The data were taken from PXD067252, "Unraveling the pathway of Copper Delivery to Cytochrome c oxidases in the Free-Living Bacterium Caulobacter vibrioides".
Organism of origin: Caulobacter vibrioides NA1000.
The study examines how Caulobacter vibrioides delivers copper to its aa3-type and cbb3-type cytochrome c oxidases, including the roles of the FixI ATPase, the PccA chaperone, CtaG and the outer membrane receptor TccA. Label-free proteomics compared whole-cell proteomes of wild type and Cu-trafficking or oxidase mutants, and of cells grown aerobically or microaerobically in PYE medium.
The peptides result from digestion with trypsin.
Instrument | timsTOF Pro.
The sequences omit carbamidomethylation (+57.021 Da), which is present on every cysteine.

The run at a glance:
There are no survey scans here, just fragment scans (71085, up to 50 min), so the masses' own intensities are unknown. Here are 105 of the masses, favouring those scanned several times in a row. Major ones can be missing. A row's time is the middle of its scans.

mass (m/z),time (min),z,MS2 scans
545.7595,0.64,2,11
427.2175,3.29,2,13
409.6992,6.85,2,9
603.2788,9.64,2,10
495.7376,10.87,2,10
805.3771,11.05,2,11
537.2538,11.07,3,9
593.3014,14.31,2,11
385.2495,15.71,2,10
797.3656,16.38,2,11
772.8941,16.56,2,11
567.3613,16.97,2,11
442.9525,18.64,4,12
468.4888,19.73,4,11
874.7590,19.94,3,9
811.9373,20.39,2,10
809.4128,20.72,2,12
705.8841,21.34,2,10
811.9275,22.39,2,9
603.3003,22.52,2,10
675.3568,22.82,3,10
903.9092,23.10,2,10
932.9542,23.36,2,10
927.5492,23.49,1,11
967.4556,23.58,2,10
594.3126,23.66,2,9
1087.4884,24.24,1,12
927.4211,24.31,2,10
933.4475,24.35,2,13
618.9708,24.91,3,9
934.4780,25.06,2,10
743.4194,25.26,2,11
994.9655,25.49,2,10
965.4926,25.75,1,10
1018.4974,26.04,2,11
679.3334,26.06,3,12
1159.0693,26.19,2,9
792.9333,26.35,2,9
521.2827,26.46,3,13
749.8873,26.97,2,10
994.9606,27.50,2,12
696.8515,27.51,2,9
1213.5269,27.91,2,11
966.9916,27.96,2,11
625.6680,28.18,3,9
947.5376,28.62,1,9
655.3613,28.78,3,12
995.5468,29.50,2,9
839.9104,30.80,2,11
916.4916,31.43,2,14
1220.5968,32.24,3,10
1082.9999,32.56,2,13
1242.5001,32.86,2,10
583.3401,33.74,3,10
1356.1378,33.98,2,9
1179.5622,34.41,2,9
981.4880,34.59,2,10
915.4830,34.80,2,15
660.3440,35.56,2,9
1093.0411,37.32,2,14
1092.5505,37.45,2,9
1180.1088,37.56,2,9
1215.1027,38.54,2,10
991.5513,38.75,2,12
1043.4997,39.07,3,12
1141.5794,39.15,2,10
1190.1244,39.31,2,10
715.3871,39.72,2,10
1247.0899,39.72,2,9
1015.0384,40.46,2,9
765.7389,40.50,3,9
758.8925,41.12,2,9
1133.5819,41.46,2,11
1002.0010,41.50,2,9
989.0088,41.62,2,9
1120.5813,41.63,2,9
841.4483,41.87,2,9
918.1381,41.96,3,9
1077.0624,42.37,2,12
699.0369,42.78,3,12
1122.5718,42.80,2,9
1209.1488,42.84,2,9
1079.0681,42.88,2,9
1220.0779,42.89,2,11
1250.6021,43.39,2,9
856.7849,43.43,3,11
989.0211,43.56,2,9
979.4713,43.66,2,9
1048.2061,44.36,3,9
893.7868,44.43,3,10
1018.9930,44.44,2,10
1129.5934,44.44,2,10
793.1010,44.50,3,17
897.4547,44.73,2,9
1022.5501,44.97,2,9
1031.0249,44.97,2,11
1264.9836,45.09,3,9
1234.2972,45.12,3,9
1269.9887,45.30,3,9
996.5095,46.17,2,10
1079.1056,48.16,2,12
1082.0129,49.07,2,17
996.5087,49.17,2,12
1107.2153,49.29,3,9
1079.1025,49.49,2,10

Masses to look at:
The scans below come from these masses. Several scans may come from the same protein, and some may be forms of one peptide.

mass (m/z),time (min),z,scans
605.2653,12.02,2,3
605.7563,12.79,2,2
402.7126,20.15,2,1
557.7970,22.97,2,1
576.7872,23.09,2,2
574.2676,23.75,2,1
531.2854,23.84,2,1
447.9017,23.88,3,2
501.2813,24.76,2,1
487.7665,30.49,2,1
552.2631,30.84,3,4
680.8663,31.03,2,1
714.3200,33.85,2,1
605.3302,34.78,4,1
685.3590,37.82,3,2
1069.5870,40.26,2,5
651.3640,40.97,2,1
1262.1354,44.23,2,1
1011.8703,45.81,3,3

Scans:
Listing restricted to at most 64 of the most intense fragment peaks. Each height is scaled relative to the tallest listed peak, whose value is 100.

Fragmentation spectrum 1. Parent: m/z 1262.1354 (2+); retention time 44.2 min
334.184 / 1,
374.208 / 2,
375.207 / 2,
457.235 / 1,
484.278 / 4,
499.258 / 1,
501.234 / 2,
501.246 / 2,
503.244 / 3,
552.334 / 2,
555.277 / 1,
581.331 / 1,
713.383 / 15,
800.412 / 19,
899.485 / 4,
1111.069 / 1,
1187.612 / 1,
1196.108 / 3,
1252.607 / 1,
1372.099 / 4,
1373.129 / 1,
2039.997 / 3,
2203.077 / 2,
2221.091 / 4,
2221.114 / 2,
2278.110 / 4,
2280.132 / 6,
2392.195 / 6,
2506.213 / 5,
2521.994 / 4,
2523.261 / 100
Identified fragments:
y4 374.208
y5 +E 503.244
y7 +PI 713.383
y8 +S 800.412
y9 +V 899.485
y19 2039.997
b5 484.278
b6 +P 581.331
b21 2221.114
b21²⁺ 1111.069
b22 +G 2278.110
b23²⁺ +L 1196.108
y23-H2O 2392.195
b21-H2O 2203.077
precursor 2523.261
Best match: LEAGLPLYGHDLDETVSPIEAGLN - 0.90

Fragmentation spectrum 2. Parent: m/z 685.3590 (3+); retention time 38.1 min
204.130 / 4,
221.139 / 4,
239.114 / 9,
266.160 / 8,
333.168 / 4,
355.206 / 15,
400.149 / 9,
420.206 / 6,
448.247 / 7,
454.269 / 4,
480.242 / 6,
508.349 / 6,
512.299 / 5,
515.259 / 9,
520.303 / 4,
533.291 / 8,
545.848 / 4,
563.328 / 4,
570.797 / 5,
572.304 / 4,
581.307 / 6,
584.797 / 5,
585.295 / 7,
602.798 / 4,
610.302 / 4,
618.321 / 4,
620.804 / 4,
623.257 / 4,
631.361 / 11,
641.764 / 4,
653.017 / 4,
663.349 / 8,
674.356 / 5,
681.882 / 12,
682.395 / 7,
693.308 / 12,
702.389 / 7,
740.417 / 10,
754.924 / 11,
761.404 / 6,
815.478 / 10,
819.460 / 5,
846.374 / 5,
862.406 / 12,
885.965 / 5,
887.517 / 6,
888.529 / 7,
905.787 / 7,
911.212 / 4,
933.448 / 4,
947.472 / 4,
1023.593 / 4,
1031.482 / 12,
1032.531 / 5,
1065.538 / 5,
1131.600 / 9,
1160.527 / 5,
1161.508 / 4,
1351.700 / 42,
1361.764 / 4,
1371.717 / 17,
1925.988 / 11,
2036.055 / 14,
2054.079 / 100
Identified fragments:
y3 +AHK 355.206
y5 +YL 631.361
y6 +A 702.389
y7 +L 815.478
y9 +HA 1023.593
y9²⁺ 512.299
y13 1361.764
y14²⁺ +F 754.924
b6 693.308
b11²⁺ 584.797
b17²⁺ 885.965
y2-H2O 266.160
b4-H2O 400.149
precursor 2054.079
Best match: SDSQKFPVAAHALAYLAHK - 0.90
Likely also present: HTLAWLDLDTGK/2 at m/z 685.36, with b2 239.114, y5 533.291, y7 761.404, b9 1065.538, y10 1131.600

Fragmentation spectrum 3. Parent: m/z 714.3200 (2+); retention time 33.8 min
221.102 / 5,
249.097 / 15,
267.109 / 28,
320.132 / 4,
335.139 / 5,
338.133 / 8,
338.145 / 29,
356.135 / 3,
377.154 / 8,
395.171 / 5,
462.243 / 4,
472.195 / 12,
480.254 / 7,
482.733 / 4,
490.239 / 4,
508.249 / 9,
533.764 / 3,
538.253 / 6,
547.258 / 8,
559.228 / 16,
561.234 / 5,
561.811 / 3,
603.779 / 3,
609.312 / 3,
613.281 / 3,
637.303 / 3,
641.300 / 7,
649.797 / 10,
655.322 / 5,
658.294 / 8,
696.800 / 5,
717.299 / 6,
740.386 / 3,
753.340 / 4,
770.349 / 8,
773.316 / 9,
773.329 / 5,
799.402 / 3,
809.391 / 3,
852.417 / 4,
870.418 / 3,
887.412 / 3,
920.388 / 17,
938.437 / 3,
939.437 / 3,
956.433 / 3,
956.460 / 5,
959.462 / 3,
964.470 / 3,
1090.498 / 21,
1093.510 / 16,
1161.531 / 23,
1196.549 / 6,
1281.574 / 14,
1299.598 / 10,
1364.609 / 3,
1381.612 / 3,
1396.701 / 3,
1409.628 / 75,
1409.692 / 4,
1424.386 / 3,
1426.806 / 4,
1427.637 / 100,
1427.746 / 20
Identified fragments:
y3 +MGQ 335.139
y4 +H 472.195
y5 +S 559.228
y6 +V 658.294
y7 +D 773.329
y8 +F 920.388
y10 +GL 1090.498
y11 +A 1161.531
y12²⁺ +H 649.797
b2 +EH 267.109
b3 +A 338.145
b4 +G 395.171
b5 +L 508.249
b6 +F 655.322
b7 +D 770.349
b9 +VS 956.460
b10 +H 1093.510
b10²⁺ 547.258
b12 +MG 1281.574
b12²⁺ 641.300
b2-H2O 249.097
b3-H2O 320.132
b4-H2O 377.154
b5-H2O 490.239
b6-H2O 637.303
b9-H2O 938.437
b10-H2O²⁺ 538.253
b11-H2O²⁺ 603.779
a5 480.254
precursor 1427.637
b9-H2O iso1 939.437
Best match: EHAGLFDVSHMGQ - 0.99

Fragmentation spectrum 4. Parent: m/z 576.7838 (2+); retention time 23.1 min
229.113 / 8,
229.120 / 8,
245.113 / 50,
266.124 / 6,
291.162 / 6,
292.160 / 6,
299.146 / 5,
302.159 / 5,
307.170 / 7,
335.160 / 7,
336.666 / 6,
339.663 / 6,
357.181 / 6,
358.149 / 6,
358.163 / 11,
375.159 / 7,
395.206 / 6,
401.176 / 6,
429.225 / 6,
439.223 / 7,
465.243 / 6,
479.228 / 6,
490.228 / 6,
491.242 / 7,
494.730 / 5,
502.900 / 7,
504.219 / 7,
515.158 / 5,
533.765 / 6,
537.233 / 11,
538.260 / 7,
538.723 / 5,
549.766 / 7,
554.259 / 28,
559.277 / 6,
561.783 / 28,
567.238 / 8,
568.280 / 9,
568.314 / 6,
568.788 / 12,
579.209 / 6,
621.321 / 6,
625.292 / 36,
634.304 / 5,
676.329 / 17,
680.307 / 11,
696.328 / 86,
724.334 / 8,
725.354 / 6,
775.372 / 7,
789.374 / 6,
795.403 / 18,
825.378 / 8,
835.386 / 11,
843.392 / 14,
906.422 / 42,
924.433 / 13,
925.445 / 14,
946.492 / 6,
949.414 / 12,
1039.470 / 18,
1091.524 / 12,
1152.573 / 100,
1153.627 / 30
Identified fragments:
y3 +TYR 439.223
y4 +D 554.259
y5 +A 625.292
y6 +A 696.328
y7 +V 795.403
y8 +E 924.433
y9 +D 1039.470
b2 +LD 229.120
b3 +E 358.163
y4-NH3 537.233
y6-H2O²⁺ 339.663
y8-H2O 906.422
Best match: LDEVAADTYR - 0.90

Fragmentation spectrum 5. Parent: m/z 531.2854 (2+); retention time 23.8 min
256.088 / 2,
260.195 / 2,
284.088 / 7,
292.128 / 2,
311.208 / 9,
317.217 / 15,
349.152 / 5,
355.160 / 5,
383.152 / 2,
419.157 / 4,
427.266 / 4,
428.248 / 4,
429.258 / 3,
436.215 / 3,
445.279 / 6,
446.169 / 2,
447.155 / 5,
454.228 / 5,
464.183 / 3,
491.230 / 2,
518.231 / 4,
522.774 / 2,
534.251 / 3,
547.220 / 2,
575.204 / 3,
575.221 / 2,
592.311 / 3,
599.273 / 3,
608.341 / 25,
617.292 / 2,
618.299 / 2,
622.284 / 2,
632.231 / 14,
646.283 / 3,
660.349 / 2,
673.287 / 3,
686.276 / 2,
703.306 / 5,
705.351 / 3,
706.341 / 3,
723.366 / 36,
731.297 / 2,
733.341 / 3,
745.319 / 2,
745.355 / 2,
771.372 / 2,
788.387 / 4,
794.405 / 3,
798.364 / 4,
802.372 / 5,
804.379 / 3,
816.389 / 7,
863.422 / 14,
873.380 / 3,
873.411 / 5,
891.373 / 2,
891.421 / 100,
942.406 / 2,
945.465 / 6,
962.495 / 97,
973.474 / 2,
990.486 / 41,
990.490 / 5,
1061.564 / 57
Identified fragments:
y2 +LK 260.195
y3 +G 317.217
y4 +Q 445.279
y5 +Y 608.341
y6 +D 723.366
y7 +A 794.405
y8 +S[-18.0106] 863.422
y9 +V 962.495
b5 454.228
b6 +Y 617.292
b7 +Q 745.355
b8 +G 802.372
y4-H2O 427.266
y4-NH3 428.248
y6-H2O 705.351
y6-NH3 706.341
y9-NH3 945.465
b5-H2O 436.215
b6-H2O 599.273
precursor-NH3²⁺ 522.774
precursor 1061.564
internal-YQ 292.128
internal-YQG 349.152
internal-VS[-18.0106]AD 355.160
internal-S[-18.0106]ADY 419.157
Best match: VVS[-18.0106]ADYQGLK - 0.90

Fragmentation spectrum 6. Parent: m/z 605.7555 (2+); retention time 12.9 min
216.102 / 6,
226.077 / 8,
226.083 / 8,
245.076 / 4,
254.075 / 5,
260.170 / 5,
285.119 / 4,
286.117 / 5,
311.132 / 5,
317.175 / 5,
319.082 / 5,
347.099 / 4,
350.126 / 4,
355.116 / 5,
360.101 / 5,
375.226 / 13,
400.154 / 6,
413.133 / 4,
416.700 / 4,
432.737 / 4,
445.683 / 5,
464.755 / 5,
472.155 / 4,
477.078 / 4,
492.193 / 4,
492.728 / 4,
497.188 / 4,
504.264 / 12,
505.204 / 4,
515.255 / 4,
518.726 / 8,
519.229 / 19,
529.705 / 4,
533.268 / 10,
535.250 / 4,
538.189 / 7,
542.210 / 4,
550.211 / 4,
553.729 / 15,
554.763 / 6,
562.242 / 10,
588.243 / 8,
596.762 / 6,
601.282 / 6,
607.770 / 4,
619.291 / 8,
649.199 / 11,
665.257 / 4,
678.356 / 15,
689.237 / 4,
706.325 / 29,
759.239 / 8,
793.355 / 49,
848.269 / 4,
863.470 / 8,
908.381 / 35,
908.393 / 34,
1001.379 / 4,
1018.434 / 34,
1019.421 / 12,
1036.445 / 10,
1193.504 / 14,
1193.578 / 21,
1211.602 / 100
Identified fragments:
y3 +DLK 375.226
y4 +Q[+0.9840] 504.264
y5 +D 619.291
y6 +S 706.325
y7 +S 793.355
y8 +D 908.381
y9 +Q 1036.445
y9²⁺ 518.726
y10²⁺ +S 562.242
y5-H2O 601.282
y8-H2O²⁺ 445.683
y9-H2O 1018.434
y9-NH3 1019.421
y10-NH3²⁺ 553.729
b3-H2O 285.119
b4-H2O 400.154
b7-H2O 689.237
precursor-H2O²⁺ 596.762
internal-DQ[+0.9840]D 360.101
Best match: SSQDSSDQ[+0.9840]DLK - 0.99

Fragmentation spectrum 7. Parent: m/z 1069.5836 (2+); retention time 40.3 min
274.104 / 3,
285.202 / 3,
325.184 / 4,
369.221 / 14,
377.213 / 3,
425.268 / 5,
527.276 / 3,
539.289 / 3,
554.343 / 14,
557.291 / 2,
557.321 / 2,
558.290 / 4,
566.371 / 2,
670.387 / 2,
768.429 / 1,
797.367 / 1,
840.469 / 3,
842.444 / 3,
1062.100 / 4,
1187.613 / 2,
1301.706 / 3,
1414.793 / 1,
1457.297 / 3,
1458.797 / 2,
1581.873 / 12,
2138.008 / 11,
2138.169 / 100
Identified fragments:
y3 +PPR 369.221
y5 +GK 554.343
y7 +VD 768.429
y11 1187.613
y15 1581.873
b6 557.291
b6-H2O 539.289
internal-SAD 274.104
Best match: AVLSADPALLNSFAVDGKPPR - 0.90

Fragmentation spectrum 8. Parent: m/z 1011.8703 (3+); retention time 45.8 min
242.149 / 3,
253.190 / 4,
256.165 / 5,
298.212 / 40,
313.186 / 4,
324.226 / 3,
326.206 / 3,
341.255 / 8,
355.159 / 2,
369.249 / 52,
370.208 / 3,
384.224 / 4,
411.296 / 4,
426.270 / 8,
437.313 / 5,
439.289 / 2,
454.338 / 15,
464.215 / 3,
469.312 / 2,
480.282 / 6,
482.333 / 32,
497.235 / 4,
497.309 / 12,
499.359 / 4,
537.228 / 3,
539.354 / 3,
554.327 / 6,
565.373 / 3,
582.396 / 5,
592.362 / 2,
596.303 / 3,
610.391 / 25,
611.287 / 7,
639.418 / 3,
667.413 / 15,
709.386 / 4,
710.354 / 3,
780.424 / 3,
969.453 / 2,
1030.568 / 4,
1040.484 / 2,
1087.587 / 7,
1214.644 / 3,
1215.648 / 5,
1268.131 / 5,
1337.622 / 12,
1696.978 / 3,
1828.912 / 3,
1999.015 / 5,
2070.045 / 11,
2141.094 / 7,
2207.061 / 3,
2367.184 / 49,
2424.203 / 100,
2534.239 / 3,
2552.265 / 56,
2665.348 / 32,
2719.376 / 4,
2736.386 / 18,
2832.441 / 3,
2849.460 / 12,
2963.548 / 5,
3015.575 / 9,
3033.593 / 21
Identified fragments:
y4 464.215
y5 +F 611.287
y6 +V 710.354
y8 +QM 969.453
y9 +A 1040.484
y12 +PEA 1337.622
y17 1828.912
y19 +AV 1999.015
y20 +A 2070.045
y21 +A 2141.094
y23 +PE 2367.184
y24 +G 2424.203
y25 +Q 2552.265
y26 +L 2665.348
y27 +A 2736.386
y28 +L 2849.460
b3 +ALL 298.212
b4 +A 369.249
b5 +L 482.333
b6 +Q 610.391
b7 +G 667.413
b18 1696.978
y25-H2O 2534.239
y25-NH3²⁺ 1268.131
y27-NH3 2719.376
y28-NH3 2832.441
a4 341.255
a5 454.338
a6 582.396
a7 639.418
precursor 3033.593
internal-LQ 242.149
internal-LAA 256.165
internal-ALQ 313.186
internal-GPEA 355.159
internal-ALQG 370.208
internal-LLAL 411.296
internal-LALQ 426.270
internal-PEAAQ 497.235
Best match: ALLALQGPEAAAVLAAHVPEAAQMVFMDAK - 0.99

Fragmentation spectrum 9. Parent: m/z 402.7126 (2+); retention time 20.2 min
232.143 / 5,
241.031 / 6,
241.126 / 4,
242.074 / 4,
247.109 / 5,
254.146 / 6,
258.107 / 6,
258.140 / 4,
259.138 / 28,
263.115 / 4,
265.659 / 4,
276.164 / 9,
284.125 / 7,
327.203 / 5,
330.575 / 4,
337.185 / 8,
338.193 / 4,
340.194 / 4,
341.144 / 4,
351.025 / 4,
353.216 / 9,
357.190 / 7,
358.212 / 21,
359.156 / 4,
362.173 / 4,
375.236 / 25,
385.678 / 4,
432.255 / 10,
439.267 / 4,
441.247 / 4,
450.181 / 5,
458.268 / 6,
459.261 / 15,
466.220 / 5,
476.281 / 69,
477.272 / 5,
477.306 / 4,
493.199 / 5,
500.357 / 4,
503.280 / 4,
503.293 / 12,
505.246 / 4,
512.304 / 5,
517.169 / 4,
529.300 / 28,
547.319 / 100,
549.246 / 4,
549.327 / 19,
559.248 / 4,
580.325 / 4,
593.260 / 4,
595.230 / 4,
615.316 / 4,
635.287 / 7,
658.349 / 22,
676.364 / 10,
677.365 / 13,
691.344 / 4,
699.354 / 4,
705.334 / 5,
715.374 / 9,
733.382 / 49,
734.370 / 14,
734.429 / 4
Identified fragments:
y2 +TR 276.164
y3 +V 375.236
y4 +T 476.281
y5 +A 547.319
y6 +E 676.364
y7 +G 733.382
b3 +AGE 258.107
y2-NH3 259.138
y3-NH3 358.212
y4-H2O 458.268
y4-NH3 459.261
y6-H2O 658.349
y7-H2O 715.374
internal-GEAT 359.156
Best match: AGEATVTR - 0.99

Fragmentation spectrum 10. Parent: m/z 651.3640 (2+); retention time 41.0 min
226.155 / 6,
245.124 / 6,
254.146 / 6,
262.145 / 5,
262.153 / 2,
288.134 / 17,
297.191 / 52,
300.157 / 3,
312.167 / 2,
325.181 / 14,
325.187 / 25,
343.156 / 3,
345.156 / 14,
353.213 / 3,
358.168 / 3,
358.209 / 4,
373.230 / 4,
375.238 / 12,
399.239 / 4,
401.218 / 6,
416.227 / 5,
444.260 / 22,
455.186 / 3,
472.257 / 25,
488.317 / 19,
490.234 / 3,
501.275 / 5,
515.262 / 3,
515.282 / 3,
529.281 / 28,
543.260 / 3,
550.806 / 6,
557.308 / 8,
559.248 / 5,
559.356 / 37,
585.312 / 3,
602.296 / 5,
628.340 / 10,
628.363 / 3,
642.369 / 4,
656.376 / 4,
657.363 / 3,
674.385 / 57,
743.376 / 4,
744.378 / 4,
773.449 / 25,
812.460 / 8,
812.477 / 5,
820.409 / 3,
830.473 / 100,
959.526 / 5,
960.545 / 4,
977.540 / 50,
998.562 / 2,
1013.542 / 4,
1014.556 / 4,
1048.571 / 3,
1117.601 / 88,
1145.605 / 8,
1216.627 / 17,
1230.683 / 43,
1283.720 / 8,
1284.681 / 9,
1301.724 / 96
Identified fragments:
y2 +SR 262.153
y3 +I 375.238
y4 +I 488.317
y5 +A 559.356
y6 +D 674.385
y7 +V 773.449
y8 +G 830.473
y9 +F 977.540
y10 +A 1048.571
y11 +S[-18.0106] 1117.601
y12 +L 1230.683
b3 +ALS[-18.0106] 254.146
b4 +A 325.187
b5 +F 472.257
b6 +G 529.281
b7 +V 628.340
b8 +D 743.376
y2-NH3 245.124
y3-NH3 358.209
y6-H2O 656.376
y6-NH3 657.363
y8-H2O 812.460
y9-H2O 959.526
a3 226.155
a4 297.191
a5 444.260
precursor-H2O²⁺ 642.369
precursor 1301.724
internal-S[-18.0106]AF 288.134
internal-DAI 300.157
internal-S[-18.0106]AFG 345.156
internal-LS[-18.0106]AF 401.218
Best match: ALS[-18.0106]AFGVDAIISR - 0.85

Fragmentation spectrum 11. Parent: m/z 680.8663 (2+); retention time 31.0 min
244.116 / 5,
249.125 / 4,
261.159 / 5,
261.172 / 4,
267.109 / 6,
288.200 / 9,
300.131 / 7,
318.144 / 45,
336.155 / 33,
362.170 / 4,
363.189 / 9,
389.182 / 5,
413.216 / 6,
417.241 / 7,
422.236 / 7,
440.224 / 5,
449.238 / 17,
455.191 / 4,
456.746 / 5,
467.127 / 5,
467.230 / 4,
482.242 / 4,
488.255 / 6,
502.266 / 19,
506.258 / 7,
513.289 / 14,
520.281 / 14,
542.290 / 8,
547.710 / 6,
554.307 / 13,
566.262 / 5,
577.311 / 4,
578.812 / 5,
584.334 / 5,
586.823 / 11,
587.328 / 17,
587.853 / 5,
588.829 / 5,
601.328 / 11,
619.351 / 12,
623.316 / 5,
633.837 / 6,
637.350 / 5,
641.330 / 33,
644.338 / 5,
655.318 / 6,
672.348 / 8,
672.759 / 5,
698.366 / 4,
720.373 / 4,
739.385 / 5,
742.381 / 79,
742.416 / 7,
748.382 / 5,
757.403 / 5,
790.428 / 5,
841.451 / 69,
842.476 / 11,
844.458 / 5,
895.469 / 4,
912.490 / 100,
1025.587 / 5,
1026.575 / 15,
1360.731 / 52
Identified fragments:
y2 +LR 288.200
y3 +E 417.241
y4 +H 554.307
y5 +S 641.330
y6 +T 742.381
y7 +V 841.451
y8 +A 912.490
y8²⁺ 456.746
y9 +I 1025.587
y9²⁺ 513.289
y10²⁺ +F 586.823
y11²⁺ +T 637.350
b3 +STF 336.155
b4 +I 449.238
b5 +A 520.281
b6 +V 619.351
y5-H2O 623.316
y6-NH3²⁺ 363.189
y8-NH3 895.469
b3-H2O 318.144
b5-H2O 502.266
b6-H2O 601.328
precursor-NH3²⁺ 672.348
internal-TF 249.125
internal-FI 261.159
internal-HE 267.109
internal-TSHE 455.191
Best match: STFIAVTSHELR - 0.99

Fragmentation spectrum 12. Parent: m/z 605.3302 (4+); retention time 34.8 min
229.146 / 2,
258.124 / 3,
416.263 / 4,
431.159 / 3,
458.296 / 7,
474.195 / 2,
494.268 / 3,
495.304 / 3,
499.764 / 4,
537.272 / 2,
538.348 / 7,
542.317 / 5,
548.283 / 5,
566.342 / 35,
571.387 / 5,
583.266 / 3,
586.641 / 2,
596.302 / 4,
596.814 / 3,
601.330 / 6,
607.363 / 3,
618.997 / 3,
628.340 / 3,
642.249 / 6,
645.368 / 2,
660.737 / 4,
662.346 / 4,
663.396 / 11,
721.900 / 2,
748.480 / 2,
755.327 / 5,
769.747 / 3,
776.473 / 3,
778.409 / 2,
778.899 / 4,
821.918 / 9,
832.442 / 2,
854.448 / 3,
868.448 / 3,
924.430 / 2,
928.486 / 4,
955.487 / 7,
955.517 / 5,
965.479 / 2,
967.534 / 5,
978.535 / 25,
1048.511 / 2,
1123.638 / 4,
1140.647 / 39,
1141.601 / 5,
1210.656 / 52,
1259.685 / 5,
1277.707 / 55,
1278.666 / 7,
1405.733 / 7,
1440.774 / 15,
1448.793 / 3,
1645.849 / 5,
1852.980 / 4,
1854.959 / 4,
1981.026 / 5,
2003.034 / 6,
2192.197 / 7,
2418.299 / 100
Identified fragments:
y4 416.263
y6 +PD 628.340
y10²⁺ 542.317
y11 +G 1140.647
y12 +H 1277.707
y13 +Y 1440.774
y14²⁺ +D 778.409
y15²⁺ +S 821.918
y15³⁺ 548.283
y17 +PL 1852.980
y19 +GA 1981.026
b5 495.304
b6 +A 566.342
b7 +P 663.396
b8 +L 776.473
b10 +SD 978.535
b11 +Y 1141.601
b12 +H 1278.666
b19 2003.034
y8-NH3 854.448
y11-NH3 1123.638
y12-H2O 1259.685
a6 538.348
a8 748.480
precursor 2418.299
Best match: ARPIGAPLSDYHGLVSRPDAGLR - 0.98

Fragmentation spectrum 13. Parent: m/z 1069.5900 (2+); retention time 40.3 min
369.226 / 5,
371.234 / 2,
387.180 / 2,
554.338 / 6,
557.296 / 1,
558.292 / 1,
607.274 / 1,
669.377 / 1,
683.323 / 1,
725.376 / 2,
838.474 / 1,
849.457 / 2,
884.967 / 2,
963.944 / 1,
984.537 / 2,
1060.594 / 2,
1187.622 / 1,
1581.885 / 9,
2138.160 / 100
Same precursor as scan 7 and at about the same time. Recurring here: scan 7's b6, y3, y5, y11 and y15.
Identified fragments:
y3 +PPR 369.226
y5 +GK 554.338
y6 +D 669.377
y11 1187.622
y15 1581.885
y19²⁺ 984.537
b4 371.234
b6 +AD 557.296
b9 +PAL 838.474
precursor-H2O²⁺ 1060.594
precursor 2138.160
Best match: AVLSADPALLNSFAVDGKPPR - 0.90

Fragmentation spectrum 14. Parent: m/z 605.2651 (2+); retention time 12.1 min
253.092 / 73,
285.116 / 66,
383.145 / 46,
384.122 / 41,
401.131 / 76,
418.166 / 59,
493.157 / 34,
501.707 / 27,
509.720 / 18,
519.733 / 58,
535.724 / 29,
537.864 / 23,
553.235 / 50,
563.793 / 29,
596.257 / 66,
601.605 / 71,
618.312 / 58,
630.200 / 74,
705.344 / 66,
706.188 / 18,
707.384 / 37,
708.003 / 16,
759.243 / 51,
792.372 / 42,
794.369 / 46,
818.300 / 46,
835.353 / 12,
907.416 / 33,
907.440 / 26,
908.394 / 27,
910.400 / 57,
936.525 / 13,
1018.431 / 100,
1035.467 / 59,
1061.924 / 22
Against scan 6, the neutral mass is about 0.98 Da lighter. Moved by the same mass: that scan's y5 to 618.312, y6 to 705.344, y7 to 792.372, y8 to 907.416, y9 to 1035.467.
Identified fragments:
y5 618.312
y6 +S 705.344
y7 +S 792.372
y8 +D 907.416
y9 +Q 1035.467
y9-NH3 1018.431
y9-NH3²⁺ 509.720
y10-NH3²⁺ 553.235
b3-H2O 285.116
b4-NH3 401.131
precursor-H2O²⁺ 596.257
Best match: SSQDSSDQDLK - 0.99

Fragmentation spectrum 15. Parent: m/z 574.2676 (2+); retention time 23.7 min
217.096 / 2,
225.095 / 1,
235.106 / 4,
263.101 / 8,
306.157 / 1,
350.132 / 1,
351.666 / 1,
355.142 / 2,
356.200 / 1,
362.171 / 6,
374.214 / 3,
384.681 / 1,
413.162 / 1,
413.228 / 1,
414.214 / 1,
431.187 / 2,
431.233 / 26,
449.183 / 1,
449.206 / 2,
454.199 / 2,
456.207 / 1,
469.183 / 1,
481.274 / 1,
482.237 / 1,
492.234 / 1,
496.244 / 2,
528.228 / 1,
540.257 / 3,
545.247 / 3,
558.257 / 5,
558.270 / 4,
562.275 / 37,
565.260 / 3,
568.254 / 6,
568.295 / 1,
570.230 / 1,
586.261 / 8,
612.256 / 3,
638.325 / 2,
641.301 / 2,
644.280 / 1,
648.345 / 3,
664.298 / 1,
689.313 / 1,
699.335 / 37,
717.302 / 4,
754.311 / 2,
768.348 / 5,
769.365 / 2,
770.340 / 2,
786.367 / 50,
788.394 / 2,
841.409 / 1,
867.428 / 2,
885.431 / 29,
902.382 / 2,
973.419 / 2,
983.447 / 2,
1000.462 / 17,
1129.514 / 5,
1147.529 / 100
Identified fragments:
y3 +QAR 374.214
y4 +G 431.233
y5 +M 562.275
y6 +H 699.335
y7 +S 786.367
y8 +V 885.431
y9 +D 1000.462
b2 +FD 263.101
b3 +V 362.171
b4 +S 449.206
b5 +H 586.261
b6 +M 717.302
b8 +GQ 902.382
b9 +A 973.419
y4-H2O 413.228
y5-NH3 545.247
y7-H2O²⁺ 384.681
y8-H2O 867.428
b4-H2O 431.187
b5-H2O 568.254
a2 235.106
a5 558.270
precursor-H2O²⁺ 565.260
precursor 1147.529
internal-SHMG 413.162
Best match: FDVSHMGQAR - 0.99

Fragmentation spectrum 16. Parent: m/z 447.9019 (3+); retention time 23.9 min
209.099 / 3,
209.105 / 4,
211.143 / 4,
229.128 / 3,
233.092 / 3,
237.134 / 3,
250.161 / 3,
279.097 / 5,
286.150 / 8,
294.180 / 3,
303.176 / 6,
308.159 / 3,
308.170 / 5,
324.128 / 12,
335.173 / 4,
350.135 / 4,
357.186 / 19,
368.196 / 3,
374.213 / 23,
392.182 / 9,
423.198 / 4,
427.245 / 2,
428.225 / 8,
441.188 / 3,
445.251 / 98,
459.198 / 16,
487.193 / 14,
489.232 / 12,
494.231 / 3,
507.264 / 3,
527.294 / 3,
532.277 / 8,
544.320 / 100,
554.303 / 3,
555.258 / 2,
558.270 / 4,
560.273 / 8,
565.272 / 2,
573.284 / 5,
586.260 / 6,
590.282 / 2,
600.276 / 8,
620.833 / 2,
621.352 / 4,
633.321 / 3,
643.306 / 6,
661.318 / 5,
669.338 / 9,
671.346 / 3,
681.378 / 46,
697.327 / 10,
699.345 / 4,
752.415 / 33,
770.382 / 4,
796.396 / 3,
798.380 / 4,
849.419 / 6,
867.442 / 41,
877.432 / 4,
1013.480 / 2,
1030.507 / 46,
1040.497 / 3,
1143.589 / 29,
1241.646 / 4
Identified fragments:
y3 +GAR 303.176
y4 +A 374.213
y5 +A 445.251
y6 +V 544.320
y7 +H 681.378
y8 +A 752.415
y9 +D 867.442
y10 +Y 1030.507
y11 +L 1143.589
b5 590.282
b6 +A 661.318
b7 +H 798.380
y2-NH3 229.128
y3-NH3 286.150
y4-NH3 357.186
y5-NH3 428.225
y6-NH3 527.294
y8-NH3²⁺ 368.196
y10-NH3 1013.480
b3-H2O 294.180
b6-H2O 643.306
a6 633.321
a7 770.382
precursor²⁺ 671.346
internal-PL 211.143
internal-HV 237.134
internal-YD 279.097
internal-AHV 308.170
internal-DAH 324.128
internal-YDA 350.135
internal-LYD 392.182
internal-DAHV 423.198
internal-YDAH 487.193
internal-PLYD 489.232
internal-PLYDA 560.273
internal-PLYDAH 697.327
Best match: TPLYDAHVAAGAR - 0.99

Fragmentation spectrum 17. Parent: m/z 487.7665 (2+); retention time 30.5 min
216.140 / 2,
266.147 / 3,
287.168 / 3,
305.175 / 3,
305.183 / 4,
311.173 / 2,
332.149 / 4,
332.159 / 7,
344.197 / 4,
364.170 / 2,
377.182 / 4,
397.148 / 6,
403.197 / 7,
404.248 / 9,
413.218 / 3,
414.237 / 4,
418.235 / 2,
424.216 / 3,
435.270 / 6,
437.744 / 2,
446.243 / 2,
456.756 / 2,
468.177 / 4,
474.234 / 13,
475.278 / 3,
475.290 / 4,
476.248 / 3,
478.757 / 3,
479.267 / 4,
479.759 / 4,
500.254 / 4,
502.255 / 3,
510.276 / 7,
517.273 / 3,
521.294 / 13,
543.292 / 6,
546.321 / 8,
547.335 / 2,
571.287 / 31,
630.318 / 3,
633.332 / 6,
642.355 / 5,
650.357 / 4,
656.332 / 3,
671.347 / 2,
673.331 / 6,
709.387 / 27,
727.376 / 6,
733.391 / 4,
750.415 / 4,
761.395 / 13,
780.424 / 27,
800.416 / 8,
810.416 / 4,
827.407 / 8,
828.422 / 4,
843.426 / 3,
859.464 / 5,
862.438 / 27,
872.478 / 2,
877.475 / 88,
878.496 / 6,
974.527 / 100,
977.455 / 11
Identified fragments:
y3 +GTK 305.183
y4 +V 404.248
y5 +A 475.290
y6 +A 546.321
y7 +Y 709.387
y8 +A 780.424
y9 +P 877.475
b3 +PPA 266.147
b5 +YA 500.254
b6 +A 571.287
b8 +VG 727.376
b9 +T 828.422
y3-H2O 287.168
y9-H2O 859.464
b9-H2O 810.416
a6 543.292
precursor-H2O²⁺ 478.757
precursor 974.527
internal-PAY 332.159
internal-AYAA 377.182
internal-PAYA 403.197
internal-PAYAA 474.234
Best match: PPAYAAVGTK - 0.99

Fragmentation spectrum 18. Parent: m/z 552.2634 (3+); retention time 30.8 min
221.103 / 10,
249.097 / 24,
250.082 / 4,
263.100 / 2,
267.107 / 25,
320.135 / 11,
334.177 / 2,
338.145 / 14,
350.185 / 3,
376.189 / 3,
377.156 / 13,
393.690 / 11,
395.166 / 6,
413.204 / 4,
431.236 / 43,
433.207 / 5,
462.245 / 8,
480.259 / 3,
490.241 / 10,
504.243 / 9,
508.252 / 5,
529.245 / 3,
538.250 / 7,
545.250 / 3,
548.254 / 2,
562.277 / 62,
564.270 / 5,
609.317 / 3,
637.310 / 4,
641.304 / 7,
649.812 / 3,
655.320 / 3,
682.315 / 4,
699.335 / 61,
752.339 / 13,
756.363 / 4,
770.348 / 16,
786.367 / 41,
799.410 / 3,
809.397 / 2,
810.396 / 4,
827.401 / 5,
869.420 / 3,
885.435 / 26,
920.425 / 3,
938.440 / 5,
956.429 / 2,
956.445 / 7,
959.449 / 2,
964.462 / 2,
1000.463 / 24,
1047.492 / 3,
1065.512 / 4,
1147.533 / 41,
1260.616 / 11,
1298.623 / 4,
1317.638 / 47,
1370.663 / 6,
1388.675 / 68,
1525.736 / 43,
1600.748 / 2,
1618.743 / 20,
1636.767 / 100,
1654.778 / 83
Relative to scan 3, the neutral mass is about 227.14 Da heavier. Recurring here: that scan's b2, b3, b4, b5, b6, b7 and b9. Shifted by that mass: scan 3's y3 to 562.277 (y5 here), y4 to 699.335 (y6 here), y5 to 786.367 (y7 here), y6 to 885.435 (y8 here), y7 to 1000.463 (y9 here).
Identified fragments:
y4 431.236
y5 +M 562.277
y6 +H 699.335
y7 +S 786.367
y7²⁺ 393.690
y8 +V 885.435
y9 +D 1000.463
y10 +F 1147.533
y11 +L 1260.616
y12 +G 1317.638
y13 +A 1388.675
y14 +H 1525.736
b2 +EH 267.107
b3 +A 338.145
b4 +G 395.166
b5 +L 508.252
b6 +F 655.320
b7 +D 770.348
b8 +V 869.420
b9 +S 956.445
y5-NH3 545.250
y6-NH3 682.315
y13-H2O 1370.663
b2-H2O 249.097
b3-H2O 320.135
b4-H2O 377.156
b5-H2O 490.241
b6-H2O 637.310
b7-H2O 752.339
b9-H2O 938.440
b10-H2O²⁺ 538.250
a5 480.259
precursor 1654.778
internal-LFD 376.189
internal-GLFD 433.207
Best match: EHAGLFDVSHMGQAR - 0.99

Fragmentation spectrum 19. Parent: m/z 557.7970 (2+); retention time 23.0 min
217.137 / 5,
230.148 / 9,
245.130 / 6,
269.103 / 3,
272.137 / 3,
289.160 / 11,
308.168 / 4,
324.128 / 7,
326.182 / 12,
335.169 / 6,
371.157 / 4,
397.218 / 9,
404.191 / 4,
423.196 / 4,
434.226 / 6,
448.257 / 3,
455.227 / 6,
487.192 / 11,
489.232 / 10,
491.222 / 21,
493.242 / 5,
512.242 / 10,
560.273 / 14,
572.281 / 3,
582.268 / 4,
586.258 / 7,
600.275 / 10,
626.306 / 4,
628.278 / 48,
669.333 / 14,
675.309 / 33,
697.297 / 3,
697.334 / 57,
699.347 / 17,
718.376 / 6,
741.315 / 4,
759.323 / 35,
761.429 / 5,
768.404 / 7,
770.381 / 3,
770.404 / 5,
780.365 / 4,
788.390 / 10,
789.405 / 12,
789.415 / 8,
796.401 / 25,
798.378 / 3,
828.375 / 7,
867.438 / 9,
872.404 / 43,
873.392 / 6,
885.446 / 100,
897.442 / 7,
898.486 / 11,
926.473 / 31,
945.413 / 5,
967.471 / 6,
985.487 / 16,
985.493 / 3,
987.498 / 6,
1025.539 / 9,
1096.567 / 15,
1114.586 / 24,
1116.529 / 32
Identified fragments:
y3 +HVA 326.182
y4 +A 397.218
y5 +D 512.242
y6 +Y 675.309
y7 +L 788.390
y8 +P 885.446
b2 +KT 230.148
b6 718.376
b7 +A 789.415
b8 +H 926.473
b9 +V 1025.539
y7-H2O 770.381
y8-H2O 867.438
y8-H2O²⁺ 434.226
b8-NH3²⁺ 455.227
precursor 1114.586
internal-DAH 324.128
internal-DAHV 423.196
internal-YDAH 487.192
internal-PLYD 489.232
internal-PLYDA 560.273
internal-PLYDAH 697.334
Best match: KTPLYDAHVA - 0.99

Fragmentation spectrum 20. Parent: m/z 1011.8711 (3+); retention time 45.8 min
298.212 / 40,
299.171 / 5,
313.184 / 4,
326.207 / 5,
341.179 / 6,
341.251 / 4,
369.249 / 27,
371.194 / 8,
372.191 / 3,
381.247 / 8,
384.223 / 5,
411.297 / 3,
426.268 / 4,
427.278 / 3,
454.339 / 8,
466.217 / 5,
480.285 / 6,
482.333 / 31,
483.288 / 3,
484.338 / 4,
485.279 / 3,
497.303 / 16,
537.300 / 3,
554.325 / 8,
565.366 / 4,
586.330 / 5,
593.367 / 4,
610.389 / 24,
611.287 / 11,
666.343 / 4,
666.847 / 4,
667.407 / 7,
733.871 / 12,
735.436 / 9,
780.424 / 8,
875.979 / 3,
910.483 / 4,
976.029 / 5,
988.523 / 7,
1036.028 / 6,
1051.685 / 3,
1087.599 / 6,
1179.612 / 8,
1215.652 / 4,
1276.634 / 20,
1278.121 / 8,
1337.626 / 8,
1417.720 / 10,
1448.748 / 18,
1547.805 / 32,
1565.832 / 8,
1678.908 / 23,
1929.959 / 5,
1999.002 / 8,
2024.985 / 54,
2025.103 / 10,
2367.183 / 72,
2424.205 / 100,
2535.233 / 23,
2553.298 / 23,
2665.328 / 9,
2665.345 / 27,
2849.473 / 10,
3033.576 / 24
The same precursor as scan 8 and at about the same time. Shared peaks include scan 8's b7, y5, y12, y19, y23, y24, y26 and y28.
Identified fragments:
y5 611.287
y12 1337.626
y19 1999.002
y23 2367.183
y24 +G 2424.205
y25²⁺ +Q 1276.634
y26 +L 2665.345
y28 +LA 2849.473
b3 +ALL 298.212
b4 +A 369.249
b5 +L 482.333
b6 +Q 610.389
b7 +G 667.407
y25-NH3 2535.233
b6-NH3 593.367
a4 341.251
a5 454.339
precursor 3033.576
internal-LQG 299.171
internal-ALQ 313.184
internal-LLAL 411.297
internal-LALQ 426.268
Best match: ALLALQGPEAAAVLAAHVPEAAQMVFMDAK - 0.90

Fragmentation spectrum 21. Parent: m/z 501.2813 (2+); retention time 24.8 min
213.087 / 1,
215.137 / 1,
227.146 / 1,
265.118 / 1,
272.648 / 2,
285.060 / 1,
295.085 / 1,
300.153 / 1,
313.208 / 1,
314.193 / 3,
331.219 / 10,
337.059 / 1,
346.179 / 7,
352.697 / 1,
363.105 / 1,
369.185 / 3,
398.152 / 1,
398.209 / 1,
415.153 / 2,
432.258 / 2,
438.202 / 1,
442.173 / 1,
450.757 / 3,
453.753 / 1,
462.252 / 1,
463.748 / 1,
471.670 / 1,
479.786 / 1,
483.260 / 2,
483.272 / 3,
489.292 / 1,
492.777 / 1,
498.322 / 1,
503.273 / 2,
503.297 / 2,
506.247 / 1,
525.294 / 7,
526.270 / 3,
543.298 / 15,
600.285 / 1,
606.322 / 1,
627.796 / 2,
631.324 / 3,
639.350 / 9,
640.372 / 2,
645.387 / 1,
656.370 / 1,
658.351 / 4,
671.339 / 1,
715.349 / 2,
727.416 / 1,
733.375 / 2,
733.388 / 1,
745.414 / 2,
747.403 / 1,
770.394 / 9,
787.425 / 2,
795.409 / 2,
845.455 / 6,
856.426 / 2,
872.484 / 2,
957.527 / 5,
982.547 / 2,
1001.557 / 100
Identified fragments:
y2 +RR 331.219
y4 +PD 543.298
y6 +ML 787.425
y7²⁺ +L 450.757
b2 +TL 215.137
b3 +M 346.179
b6 +LPD 671.339
y2-H2O 313.208
y2-NH3 314.193
y4-NH3 526.270
y5-NH3 639.350
y6-NH3 770.394
precursor 1001.557
internal-PDR 369.185
Best match: TLMLPDRR - 0.99

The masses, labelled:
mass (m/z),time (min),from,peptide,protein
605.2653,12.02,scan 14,SSQDSSDQDLK,gcvT
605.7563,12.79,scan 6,SSQDSSDQ[+0.9840]DLK,gcvT
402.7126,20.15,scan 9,AGEATVTR,gcvT
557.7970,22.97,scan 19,KTPLYDAHVA,gcvT
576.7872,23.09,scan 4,LDEVAADTYR,histidine kinase (A0A0H3C6W5)
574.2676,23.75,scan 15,FDVSHMGQAR,gcvT
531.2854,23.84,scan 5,VVS[-18.0106]ADYQGLK,gcvT
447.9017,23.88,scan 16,TPLYDAHVAAGAR,gcvT
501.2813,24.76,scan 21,TLMLPDRR,Pyridoxamine 5'-phosphate oxidase family protein (A0A0H3CAB9)
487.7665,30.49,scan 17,PPAYAAVGTK,gcvT
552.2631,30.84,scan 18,EHAGLFDVSHMGQAR,gcvT
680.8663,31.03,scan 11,STFIAVTSHELR,histidine kinase (A0A0H3C6W5)
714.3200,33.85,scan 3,EHAGLFDVSHMGQ,gcvT
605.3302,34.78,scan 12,ARPIGAPLSDYHGLVSRPDAGLR,Polysaccharide biosynthesis protein (A0A0H3C9M2)
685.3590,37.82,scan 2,SDSQKFPVAAHALAYLAHK,Rrf2 family protein (A0A0H3C5A0)
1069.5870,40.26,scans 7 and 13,AVLSADPALLNSFAVDGKPPR,Pyridoxamine 5'-phosphate oxidase family protein (A0A0H3CAB9)
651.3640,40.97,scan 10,ALS[-18.0106]AFGVDAIISR,gcvT
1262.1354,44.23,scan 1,LEAGLPLYGHDLDETVSPIEAGLN,gcvT
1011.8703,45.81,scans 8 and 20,ALLALQGPEAAAVLAAHVPEAAQMVFMDAK,gcvT

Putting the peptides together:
- Scans 1, 3, 5, 6, 8, 9, 10, 14, 15, 16, 17, 18, 19 and 20: 12 peptides of aminomethyltransferase (gcvT, A0A0H3CD57). These scans cover residues 2-26, 52-66, 79-88, 139-146, 151-193, 237-260 and 338-347 of its 375 residues.
- Scans 4 and 11: 2 peptides of histidine kinase (CCNA_00969, A0A0H3C6W5). These scans cover residues 13-22 and 210-221 of its 586 residues.
- Scans 7, 13 and 21: 2 peptides of Pyridoxamine 5'-phosphate oxidase family protein (CCNA_02660, A0A0H3CAB9). These scans cover residues 73-80 and 116-136 of its 204 residues.